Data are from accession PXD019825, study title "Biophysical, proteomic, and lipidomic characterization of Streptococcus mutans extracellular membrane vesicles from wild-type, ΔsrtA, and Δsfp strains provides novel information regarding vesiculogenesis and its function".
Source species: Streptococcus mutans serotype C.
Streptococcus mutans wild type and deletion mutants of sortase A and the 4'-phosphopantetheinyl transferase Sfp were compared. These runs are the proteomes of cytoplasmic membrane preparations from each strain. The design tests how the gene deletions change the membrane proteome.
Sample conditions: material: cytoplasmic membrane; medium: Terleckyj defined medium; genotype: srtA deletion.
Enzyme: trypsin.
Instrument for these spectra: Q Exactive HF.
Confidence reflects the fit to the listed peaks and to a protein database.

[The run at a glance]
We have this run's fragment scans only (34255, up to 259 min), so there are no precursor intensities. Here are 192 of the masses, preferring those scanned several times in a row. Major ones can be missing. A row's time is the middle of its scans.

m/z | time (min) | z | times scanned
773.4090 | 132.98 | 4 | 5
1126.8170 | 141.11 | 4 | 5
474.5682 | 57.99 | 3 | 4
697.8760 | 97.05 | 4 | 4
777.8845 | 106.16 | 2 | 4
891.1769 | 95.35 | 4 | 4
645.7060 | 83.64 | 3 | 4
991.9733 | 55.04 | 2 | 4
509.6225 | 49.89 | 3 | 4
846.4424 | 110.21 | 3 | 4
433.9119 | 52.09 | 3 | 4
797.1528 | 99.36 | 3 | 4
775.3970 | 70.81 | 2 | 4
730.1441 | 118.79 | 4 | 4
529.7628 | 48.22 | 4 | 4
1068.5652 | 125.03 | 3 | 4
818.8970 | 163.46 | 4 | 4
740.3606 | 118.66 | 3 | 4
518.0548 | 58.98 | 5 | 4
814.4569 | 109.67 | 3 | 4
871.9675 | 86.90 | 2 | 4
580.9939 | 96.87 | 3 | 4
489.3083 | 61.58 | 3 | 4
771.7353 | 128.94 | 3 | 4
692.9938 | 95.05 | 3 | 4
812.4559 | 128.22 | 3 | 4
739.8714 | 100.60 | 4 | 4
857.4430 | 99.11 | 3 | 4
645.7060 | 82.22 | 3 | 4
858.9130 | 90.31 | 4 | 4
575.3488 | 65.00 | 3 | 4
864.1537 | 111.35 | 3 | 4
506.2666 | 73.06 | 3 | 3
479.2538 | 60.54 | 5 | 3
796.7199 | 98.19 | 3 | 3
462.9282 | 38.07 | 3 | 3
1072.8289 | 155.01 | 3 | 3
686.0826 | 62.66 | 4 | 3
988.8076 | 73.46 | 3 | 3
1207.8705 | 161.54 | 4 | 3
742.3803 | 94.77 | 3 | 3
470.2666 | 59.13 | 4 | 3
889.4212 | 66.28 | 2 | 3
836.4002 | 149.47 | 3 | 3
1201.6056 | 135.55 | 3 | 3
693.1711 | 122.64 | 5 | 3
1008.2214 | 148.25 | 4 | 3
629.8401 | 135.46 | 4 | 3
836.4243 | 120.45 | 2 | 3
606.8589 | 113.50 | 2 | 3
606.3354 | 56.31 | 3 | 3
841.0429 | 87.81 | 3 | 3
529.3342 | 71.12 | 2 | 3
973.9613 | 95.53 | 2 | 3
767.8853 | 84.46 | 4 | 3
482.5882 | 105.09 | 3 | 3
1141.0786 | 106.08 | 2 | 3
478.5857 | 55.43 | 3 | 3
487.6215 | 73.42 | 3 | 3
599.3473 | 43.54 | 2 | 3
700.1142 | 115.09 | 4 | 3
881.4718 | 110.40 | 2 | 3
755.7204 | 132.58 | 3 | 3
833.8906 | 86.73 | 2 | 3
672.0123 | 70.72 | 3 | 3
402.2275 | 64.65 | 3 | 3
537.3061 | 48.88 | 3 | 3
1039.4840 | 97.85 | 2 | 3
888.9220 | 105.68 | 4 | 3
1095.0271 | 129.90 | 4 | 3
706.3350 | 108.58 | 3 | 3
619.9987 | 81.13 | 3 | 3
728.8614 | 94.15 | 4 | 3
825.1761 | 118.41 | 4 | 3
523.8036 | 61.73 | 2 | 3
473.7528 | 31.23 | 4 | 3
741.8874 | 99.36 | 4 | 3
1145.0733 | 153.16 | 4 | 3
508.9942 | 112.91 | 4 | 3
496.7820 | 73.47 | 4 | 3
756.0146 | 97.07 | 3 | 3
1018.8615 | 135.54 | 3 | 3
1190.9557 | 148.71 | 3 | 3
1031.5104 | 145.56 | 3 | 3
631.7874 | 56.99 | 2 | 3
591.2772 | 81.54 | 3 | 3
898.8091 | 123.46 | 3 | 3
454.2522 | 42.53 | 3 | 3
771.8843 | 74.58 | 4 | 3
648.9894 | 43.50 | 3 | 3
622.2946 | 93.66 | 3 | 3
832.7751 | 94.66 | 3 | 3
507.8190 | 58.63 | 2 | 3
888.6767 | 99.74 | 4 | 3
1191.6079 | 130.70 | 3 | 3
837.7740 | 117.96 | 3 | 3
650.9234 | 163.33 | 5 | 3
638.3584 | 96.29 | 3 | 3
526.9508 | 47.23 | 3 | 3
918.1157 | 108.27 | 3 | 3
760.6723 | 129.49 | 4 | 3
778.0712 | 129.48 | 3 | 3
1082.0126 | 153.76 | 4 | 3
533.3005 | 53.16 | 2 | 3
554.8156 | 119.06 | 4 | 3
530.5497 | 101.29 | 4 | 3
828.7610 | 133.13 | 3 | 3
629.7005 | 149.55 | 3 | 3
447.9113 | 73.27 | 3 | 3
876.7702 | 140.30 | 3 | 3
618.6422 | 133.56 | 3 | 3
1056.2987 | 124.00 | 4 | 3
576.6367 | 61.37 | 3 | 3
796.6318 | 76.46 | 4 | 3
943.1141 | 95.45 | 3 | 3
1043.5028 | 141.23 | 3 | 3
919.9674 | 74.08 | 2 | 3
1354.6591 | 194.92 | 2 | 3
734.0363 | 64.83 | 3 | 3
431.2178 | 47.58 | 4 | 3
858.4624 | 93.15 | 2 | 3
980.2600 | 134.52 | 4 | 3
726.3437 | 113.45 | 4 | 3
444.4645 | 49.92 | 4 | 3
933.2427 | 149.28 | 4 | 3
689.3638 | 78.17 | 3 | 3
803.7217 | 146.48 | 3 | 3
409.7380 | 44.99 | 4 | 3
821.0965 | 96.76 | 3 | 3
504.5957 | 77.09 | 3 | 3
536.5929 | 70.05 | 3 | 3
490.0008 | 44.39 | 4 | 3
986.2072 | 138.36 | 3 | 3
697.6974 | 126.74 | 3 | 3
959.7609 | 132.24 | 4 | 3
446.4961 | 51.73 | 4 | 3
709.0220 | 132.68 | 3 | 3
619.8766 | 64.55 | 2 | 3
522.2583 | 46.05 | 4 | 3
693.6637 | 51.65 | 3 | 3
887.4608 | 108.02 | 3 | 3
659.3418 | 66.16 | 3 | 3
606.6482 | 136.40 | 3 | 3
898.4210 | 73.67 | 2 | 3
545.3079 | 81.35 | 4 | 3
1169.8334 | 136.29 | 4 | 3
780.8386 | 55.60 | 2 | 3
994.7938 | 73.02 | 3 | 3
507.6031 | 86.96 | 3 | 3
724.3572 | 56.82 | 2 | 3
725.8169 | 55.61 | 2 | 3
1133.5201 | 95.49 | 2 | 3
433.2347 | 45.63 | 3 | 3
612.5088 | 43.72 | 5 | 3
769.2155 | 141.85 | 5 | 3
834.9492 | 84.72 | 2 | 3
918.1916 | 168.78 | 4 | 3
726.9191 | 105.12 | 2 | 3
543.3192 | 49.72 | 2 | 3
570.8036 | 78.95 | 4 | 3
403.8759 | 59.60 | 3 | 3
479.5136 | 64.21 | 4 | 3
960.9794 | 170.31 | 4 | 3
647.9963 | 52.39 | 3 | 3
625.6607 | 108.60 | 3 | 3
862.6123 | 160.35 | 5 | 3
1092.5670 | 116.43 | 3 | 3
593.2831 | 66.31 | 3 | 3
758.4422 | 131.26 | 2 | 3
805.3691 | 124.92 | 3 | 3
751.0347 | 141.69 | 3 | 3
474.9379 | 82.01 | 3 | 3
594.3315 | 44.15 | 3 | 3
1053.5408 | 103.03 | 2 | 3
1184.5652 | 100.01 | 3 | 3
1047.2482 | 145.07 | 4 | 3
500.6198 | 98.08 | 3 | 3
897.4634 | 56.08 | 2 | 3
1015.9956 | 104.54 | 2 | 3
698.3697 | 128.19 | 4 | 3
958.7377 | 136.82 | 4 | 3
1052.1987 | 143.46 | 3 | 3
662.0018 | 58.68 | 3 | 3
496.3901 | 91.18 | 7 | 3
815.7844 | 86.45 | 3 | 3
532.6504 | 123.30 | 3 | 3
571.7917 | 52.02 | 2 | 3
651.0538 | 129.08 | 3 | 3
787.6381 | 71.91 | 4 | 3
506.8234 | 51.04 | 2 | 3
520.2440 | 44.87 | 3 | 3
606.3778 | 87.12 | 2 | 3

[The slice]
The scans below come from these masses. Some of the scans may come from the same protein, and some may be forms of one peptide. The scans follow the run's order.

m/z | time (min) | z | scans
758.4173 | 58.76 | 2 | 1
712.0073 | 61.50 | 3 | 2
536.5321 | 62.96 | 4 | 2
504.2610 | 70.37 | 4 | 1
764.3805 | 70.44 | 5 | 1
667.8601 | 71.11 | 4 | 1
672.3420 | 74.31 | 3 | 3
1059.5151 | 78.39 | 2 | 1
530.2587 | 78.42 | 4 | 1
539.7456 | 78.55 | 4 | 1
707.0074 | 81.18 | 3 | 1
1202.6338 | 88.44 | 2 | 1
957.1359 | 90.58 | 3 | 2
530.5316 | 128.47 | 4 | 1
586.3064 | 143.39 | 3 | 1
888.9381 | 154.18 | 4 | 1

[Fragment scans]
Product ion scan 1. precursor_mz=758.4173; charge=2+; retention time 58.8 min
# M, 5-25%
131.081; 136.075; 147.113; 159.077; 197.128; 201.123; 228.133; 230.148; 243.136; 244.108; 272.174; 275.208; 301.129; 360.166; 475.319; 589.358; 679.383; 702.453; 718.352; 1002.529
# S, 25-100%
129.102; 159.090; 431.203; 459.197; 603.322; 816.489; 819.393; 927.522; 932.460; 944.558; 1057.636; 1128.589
Assignments: y1-H2O+ 129.102, a2+ 131.081, y1+ 147.113, b2+ 159.077, imm W 159.090, internal-SL 201.123, internal-NL 228.133, internal-GW 244.108, y2+ 275.208, internal-GGW 301.129, a5+ 431.203, b5+ 459.197, y4+ 475.319, y5+ 589.358, y12++ 679.383, y6+ 702.453, y7+ 816.489, y8-NH3+ 927.522, y8+ 944.558, y9+ 1057.636
Plausible peptides:
1. ASGGWLQNLNSLKK (high)
From: Formate acetyltransferase (pfl, Q59934)

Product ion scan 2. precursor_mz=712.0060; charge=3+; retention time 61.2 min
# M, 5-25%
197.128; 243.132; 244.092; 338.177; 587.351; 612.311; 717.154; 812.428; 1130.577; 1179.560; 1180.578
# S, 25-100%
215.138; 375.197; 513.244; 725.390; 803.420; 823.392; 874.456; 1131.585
Assignments: y3+ 375.197, b4+ 513.244, y5+ 587.351, b5+ 612.311, b6+ 725.390, y7+ 803.420, b7+ 812.428, y8+ 874.456
Plausible peptides:
1. VFHEVLSM(+15.99)DDAATDLVNNK (fairly high)
From: Formate acetyltransferase (pfl, Q59934)

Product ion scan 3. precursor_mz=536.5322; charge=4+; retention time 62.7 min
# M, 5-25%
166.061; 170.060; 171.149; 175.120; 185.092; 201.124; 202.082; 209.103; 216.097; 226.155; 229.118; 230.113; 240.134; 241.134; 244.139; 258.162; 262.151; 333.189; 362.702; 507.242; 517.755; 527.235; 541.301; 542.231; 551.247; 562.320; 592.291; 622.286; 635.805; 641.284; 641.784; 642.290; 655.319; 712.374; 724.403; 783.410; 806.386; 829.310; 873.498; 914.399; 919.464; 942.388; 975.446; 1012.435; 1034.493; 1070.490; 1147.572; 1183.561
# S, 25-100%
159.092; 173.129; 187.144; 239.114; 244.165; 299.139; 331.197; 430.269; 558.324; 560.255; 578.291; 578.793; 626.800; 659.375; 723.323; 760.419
Assignments: y2-H2O+ 226.155, y2+ 244.165, y3+ 331.197, y4+ 430.269, b9++ 507.242, b10-NH3++ 527.235, y5-NH3+ 541.301, y5+ 558.324, b11++ 592.291, b12-H2O++ 626.800, b12++ 635.805, y6+ 659.375, b6+ 712.374, y7+ 760.419, b7+ 783.410, y8+ 873.498, b10+ 1070.490, b11+ 1183.561
Plausible peptides:
1. KLDFAHAN(+0.98)DGISLTTQVSPK (fairly high)
From: Formate acetyltransferase (pfl, Q59934)

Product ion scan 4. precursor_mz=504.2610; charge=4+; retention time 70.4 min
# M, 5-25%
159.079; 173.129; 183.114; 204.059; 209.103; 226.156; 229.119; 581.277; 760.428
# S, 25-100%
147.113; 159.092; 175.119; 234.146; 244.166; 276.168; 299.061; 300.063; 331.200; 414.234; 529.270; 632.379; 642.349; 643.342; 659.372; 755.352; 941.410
Relative to scan 3, the neutral mass is about 129.08 Da lighter. Recurring here: scan 3's y2+, y3+, y6+ and y7+. Moved by the same mass: scan 3's b10+ to 941.410 (b9+ here).
Assignments: y1+ 147.113, y2-H2O+ 226.156, b2+ 229.119, y2+ 244.166, y3+ 331.200, y6-NH3+ 642.349, y6+ 659.372, y7+ 760.428, b9+ 941.410
Plausible peptides:
1. LDFAHANDGISLTTQVSPK (fairly high)
From: Formate acetyltransferase (pfl, Q59934)

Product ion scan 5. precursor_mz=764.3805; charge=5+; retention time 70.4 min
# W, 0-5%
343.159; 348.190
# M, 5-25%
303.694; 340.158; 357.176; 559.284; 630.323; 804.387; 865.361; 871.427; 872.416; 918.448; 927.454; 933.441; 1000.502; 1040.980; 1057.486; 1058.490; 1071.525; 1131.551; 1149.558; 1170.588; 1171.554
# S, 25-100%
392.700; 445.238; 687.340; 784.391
Assignments: y3+ 348.190, internal-LNE 357.176, y8++ 392.700, y4+ 445.238, y5+ 559.284, y6+ 630.323, y7+ 687.340, y8+ 784.391, b15-NH3++ 804.387, y9+ 871.427, b18-H2O++ 933.441, y10-H2O+ 1000.502
Plausible peptides:
1. QTGNSPVHKGVYLNEDGSVNLSKVEFFSPGANPSNK (low)
From: Formate acetyltransferase (pfl, Q59934), if the peptide is right

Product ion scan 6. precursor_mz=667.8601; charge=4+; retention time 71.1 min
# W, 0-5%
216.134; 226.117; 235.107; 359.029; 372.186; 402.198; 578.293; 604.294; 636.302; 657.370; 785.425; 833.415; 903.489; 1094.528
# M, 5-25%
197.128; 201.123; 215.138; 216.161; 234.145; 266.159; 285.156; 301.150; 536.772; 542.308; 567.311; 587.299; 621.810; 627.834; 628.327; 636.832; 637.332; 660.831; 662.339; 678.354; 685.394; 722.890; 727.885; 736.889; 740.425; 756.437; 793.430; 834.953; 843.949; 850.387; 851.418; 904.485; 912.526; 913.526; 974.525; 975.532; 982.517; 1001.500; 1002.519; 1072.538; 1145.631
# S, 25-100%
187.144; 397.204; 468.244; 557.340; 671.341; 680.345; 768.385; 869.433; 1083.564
Assignments: internal-LT-CO 187.144, internal-LT-H2O 197.128, internal-TV 201.123, internal-LT 215.138, y2-H2O+ 216.134, y2+ 234.145, internal-AY 235.107, b2+ 266.159, internal-NVA 285.156, internal-SNV 301.150, internal-SNVA 372.186, y3+ 397.204, internal-TSNV 402.198, y4+ 468.244, b9++ 536.772, b4+ 542.308, y5+ 567.311, b10-H2O++ 578.293, b10++ 587.299, b11++ 636.832, b11++ M+1 637.332, b12-H2O++ 671.341, b12++ 680.345, b13-H2O++ 727.885, b13++ 736.889, y7+ 768.385, b6+ 785.425, b14++ 793.430, b15-H2O++ 834.953, b15++ 843.949, y8-H2O+ 851.418, y8+ 869.433, y9+ 982.517, b8+ 1001.500, b9+ 1072.538, y10+ 1083.564
Plausible peptides:
1. HKLYKDSEATVSLLTITSNVAYSK (high)
From: Formate acetyltransferase (pfl, Q59934)
Likely also present: KAEVQLAYAIGVAQPVSVR (3+, m/z 667.05): y5+ 557.340, y6+ 685.394, b7+ 740.425, y7+ 756.437, b8+ 903.489, y9+ 912.526, b9+ 974.525

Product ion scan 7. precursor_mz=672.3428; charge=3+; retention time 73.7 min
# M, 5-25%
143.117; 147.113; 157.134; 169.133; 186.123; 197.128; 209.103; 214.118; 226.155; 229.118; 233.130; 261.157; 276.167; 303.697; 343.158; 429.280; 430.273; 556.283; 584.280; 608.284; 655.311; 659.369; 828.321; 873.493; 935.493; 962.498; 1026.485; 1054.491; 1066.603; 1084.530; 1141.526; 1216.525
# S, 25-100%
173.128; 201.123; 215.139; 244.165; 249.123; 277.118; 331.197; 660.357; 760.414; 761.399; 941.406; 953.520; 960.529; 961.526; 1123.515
Assignments: y1+ 147.113, internal-LT-H2O 197.128, a2+ 201.123, internal-AH 209.103, internal-LT 215.139, y2-H2O+ 226.155, b2+ 229.118, y2+ 244.165, y3+ 331.197, a5+ 556.283, b5+ 584.280, b6+ 655.311, y6+ 659.369, y7+ 760.414, y8+ 873.493, b9+ 941.406, y9+ 960.529, y9+ M+1 961.526, b10+ 1054.491, b11-H2O+ 1123.515, b11+ 1141.526
Plausible peptides:
1. LDFAHANDGISLTTQVSPK with an M+1 precursor (medium)
2. LDFAHANDGISLTTQ(+0.98)VSPK (very low)
Either deamidation, or the instrument picked a heavier isotope.
From: Formate acetyltransferase (pfl, Q59934)

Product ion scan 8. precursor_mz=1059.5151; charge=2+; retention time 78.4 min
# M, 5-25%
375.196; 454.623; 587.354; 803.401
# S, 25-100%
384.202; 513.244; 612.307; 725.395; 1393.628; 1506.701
Compared with scan 2, this peptide measures about 15.98 Da lighter. Shared peaks include that scan's b4+, b5+, b6+, y3+ and y5+.
Assignments: y3+ 375.196, b3+ 384.202, b4+ 513.244, y5+ 587.354, b5+ 612.307, b6+ 725.395, y15++ 803.401, y13+ 1393.628, y14+ 1506.701
Plausible peptides:
1. VFHEVLSMDDAATDLVNNK (fairly high)
From: Formate acetyltransferase (pfl, Q59934)

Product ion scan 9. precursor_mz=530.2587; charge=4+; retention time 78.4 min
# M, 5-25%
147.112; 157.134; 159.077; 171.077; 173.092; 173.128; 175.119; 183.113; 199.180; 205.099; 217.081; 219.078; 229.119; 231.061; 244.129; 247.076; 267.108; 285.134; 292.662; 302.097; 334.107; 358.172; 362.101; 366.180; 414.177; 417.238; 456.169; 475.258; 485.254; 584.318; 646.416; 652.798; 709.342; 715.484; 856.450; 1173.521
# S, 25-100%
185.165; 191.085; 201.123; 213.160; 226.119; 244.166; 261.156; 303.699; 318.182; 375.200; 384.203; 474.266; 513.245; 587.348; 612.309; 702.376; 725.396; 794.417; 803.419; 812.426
Same neutral mass as scan 8, at another charge and at about the same time. Recurring here: scan 8's b3+, b4+, b5+, b6+, y3+ and y5+.
Assignments: y1+ 147.112, internal-AT 173.092, internal-LS-CO 173.128, internal-LS-H2O 183.113, internal-VL-CO 185.165, internal-SM-CO 191.085, internal-LS 201.123, internal-VL 213.160, internal-TD 217.081, internal-SM 219.078, internal-EV 229.119, internal-DD 231.061, y2-NH3+ 244.129, internal-MD 247.076, y2+ 261.156, internal-HE 267.108, internal-FH 285.134, internal-DDA 302.097, internal-SMD 334.107, y3-NH3+ 358.172, internal-MDD 362.101, y3+ 375.200, b3+ 384.203, internal-FHE 414.177, y4+ 474.266, b4+ 513.245, a5+ 584.318, y5+ 587.348, b5+ 612.309, y6+ 702.376, b6+ 725.396, b7-H2O+ 794.417, y7+ 803.419, b7+ 812.426, y8-H2O+ 856.450, b10+ 1173.521
Plausible peptides:
1. VFHEVLSMDDAATDLVNNK (high)
From: Formate acetyltransferase (pfl, Q59934)

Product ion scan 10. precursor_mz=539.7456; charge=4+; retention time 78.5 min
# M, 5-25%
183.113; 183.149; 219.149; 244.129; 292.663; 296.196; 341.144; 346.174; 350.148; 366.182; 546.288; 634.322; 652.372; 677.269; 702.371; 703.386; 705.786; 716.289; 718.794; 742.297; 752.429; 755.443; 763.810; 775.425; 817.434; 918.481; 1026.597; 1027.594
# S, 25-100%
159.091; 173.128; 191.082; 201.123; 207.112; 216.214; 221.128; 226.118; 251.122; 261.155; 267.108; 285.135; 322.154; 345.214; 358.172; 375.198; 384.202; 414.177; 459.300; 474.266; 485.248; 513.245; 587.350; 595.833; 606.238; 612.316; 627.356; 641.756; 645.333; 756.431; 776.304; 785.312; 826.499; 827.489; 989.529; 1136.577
Compared with scan 8, the neutral mass is about 37.94 Da heavier. The peaks in common include scan 8's b3+, b4+, b5+, y3+ and y5+.
Assignments: a2+ 219.149, y2-NH3+ 244.129, y2+ 261.155, y3-NH3+ 358.172, y3+ 375.198, b3+ 384.202, internal-FHE 414.177, y4+ 474.266, a4+ 485.248, b4+ 513.245, y5+ 587.350, b10++ 606.238, b5+ 612.316, b11++ 641.756, b12++ 677.269, y6+ 702.371, y13++ 716.289, b13-H2O++ 718.794, b14-H2O++ 776.304, b14++ 785.312
Plausible peptides:
1. VFHEVLSMDDAATDLVNNK, carrying a calcium ion in place of two protons (+37.947 Da) at an undetermined site (fairly high)
From: Formate acetyltransferase (pfl, Q59934)

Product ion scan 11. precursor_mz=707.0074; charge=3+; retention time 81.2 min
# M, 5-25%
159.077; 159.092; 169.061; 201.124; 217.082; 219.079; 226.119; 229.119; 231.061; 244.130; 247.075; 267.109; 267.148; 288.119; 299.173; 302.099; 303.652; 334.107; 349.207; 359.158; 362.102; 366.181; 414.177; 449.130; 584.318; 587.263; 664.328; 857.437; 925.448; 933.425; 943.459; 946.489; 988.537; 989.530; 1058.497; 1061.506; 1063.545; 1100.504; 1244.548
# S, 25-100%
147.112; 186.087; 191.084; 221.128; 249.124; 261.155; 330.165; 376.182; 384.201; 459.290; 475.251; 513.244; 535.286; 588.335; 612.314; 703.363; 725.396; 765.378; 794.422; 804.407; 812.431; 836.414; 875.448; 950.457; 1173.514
Compared with scan 8, this peptide measures about 0.98 Da heavier. Shared peaks include that scan's b3+, b4+, b5+ and b6+. Shifted by that mass: that scan's y3+ to 376.182, y5+ to 588.335.
Assignments: y1+ 147.112, internal-SM-CO 191.084, internal-LS 201.124, internal-TD 217.082, internal-SM 219.079, internal-EV 229.119, internal-DD 231.061, y2-NH3+ 244.130, internal-MD 247.075, y2+ 261.155, internal-HE 267.109, internal-ATD 288.119, internal-DDA 302.099, internal-TDL 330.165, internal-SMD 334.107, y3-NH3+ 359.158, internal-MDD 362.102, y3+ 376.182, b3+ 384.201, internal-FHE 414.177, internal-SMDD 449.130, y4+ 475.251, b4+ 513.244, a5+ 584.318, b10++ 587.263, y5+ 588.335, b5+ 612.314, y6+ 703.363, b6+ 725.396, b7-H2O+ 794.422, y7+ 804.407, b7+ 812.431, y8-H2O+ 857.437, y8+ 875.448, b8-H2O+ 925.448, b8+ 943.459, y9+ 946.489, b9+ 1058.497, y10+ 1061.506, b10+ 1173.514, b11+ 1244.548
Plausible peptides:
1. VFHEVLSMDDAATDLVN(+0.98)NK (fairly high)
From: Formate acetyltransferase (pfl, Q59934)

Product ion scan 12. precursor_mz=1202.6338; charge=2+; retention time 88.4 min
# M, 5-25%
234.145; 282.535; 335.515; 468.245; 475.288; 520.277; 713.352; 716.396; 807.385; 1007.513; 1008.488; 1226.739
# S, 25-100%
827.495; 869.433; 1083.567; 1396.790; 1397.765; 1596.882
Assignments: y2+ 234.145, y4+ 468.245, b4+ 520.277, b7+ 807.385, y8+ 869.433, b9+ 1007.513, y10+ 1083.567, y15+ 1596.882
Plausible peptides:
1. LYKDSEATVSLLTITSNVAYSK with an M+1 precursor (fairly high)
From: Formate acetyltransferase (pfl, Q59934)

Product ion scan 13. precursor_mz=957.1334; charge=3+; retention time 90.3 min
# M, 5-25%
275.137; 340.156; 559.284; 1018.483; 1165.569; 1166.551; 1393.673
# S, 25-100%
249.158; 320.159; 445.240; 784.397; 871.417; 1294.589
Assignments: b3+ 320.159, y4+ 445.240, y5+ 559.284, y8+ 784.397, y9+ 871.417, y10+ 1018.483, y11+ 1165.569, y12+ 1294.589, y13+ 1393.673
Plausible peptides:
1. GVYLNEDGSVNLSKVEFFSPGANPSNK (fairly high)
From: Formate acetyltransferase (pfl, Q59934)

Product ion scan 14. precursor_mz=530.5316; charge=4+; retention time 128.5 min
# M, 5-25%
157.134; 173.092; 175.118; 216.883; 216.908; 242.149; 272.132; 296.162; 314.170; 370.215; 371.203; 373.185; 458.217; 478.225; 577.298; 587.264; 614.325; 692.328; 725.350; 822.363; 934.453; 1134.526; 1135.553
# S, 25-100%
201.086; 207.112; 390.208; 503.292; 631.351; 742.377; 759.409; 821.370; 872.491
Assignments: internal-EA-CO 173.092, y1+ 175.118, internal-EA 201.086, a2+ 207.112, internal-LQ 242.149, y2-NH3+ 272.132, internal-IEA-H2O 296.162, internal-IEA 314.170, y6-H2O++ 371.203, y3-NH3+ 373.185, y3+ 390.208, b4+ 478.225, y4+ 503.292, b5+ 577.298, y5-NH3+ 614.325, y5+ 631.351, b6+ 692.328, y6-NH3+ 742.377, y6+ 759.409, b7+ 821.370, y7+ 872.491, b8+ 934.453, b10+ 1134.526
Plausible peptides:
1. SFKDVDEIEALLQQITNR (high)
From: Transcriptional repressor NrdR (nrdR, Q8DS88)

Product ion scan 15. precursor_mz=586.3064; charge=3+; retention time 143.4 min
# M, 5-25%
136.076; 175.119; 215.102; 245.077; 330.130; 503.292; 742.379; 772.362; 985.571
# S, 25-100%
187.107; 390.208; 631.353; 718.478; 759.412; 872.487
Compared with scan 14, the neutral mass is about 362.20 Da lighter. The peaks in common include scan 14's y1+, y3+, y4+, y5+, y6+ and y7+. Shifted by that mass: scan 14's b5+ to 215.102 (b2+ here), b6+ to 330.130 (b3+ here).
Assignments: y1+ 175.119, a2+ 187.107, b2+ 215.102, internal-DE 245.077, b3+ 330.130, y3+ 390.208, y4+ 503.292, y5+ 631.353, y6-NH3+ 742.379, y6+ 759.412, y7+ 872.487, y8+ 985.571
Plausible peptides:
1. DVDEIEALLQQITNR (high)
From: Transcriptional repressor NrdR (nrdR, Q8DS88)

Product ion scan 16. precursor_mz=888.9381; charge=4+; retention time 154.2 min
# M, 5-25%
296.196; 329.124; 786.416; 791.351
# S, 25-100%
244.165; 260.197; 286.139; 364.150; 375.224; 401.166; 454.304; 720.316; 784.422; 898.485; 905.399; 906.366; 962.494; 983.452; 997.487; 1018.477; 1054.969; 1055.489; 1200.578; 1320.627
Assignments: y2+ 260.197, internal-LDG 286.139, b3+ 364.150, y3+ 375.224, b6+ 720.316, b7+ 791.351, b8+ 905.399, y8+ 962.494, y18++ 997.487, b9+ 1018.477, y19++ 1054.969, b11-H2O+ 1200.578
Plausible peptides:
1. TFDEQVANLVTILDGYFEGGGQHVNLNVM(+15.99)DLK (fairly high)
From: Formate acetyltransferase (pfl, Q59934)

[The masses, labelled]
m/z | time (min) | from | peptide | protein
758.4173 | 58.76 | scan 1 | ASGGWLQNLNSLKK | pfl
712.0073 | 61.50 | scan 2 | VFHEVLSM(+15.99)DDAATDLVNNK | pfl
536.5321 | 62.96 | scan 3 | KLDFAHAN(+0.98)DGISLTTQVSPK | pfl
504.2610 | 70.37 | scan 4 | LDFAHANDGISLTTQVSPK | pfl
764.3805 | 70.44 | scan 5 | QTGNSPVHKGVYLNEDGSVNLSKVEFFSPGANPSNK (uncertain) | pfl, if the peptide is right
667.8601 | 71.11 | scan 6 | HKLYKDSEATVSLLTITSNVAYSK | pfl
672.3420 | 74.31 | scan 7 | LDFAHANDGISLTTQVSPK with an M+1 precursor (uncertain) | pfl
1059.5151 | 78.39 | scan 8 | VFHEVLSMDDAATDLVNNK | pfl
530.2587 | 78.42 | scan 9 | VFHEVLSMDDAATDLVNNK | pfl
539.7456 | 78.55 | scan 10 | VFHEVLSMDDAATDLVNNK with a calcium ion in place of two protons (+37.947 Da); the site is not settled | pfl
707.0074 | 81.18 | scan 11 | VFHEVLSMDDAATDLVN(+0.98)NK | pfl
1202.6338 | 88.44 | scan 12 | LYKDSEATVSLLTITSNVAYSK with an M+1 precursor | pfl
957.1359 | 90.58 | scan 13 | GVYLNEDGSVNLSKVEFFSPGANPSNK | pfl
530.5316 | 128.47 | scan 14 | SFKDVDEIEALLQQITNR | nrdR
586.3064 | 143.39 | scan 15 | DVDEIEALLQQITNR | nrdR
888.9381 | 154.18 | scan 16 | TFDEQVANLVTILDGYFEGGGQHVNLNVM(+15.99)DLK | pfl

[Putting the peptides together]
- Scans 1, 2, 3, 4, 6, 7, 8, 9, 10, 11, 12, 13 and 16: 8 peptides of Formate acetyltransferase (pfl, Q59934). These scans cover residues 591-614, 624-683, 688-719 and 757-775 of its 775 residues. Scan 5 may belong here too.
- Scans 14 and 15: 2 peptides of Transcriptional repressor NrdR (nrdR, Q8DS88). These scans cover residues 133-150 of its 163 residues.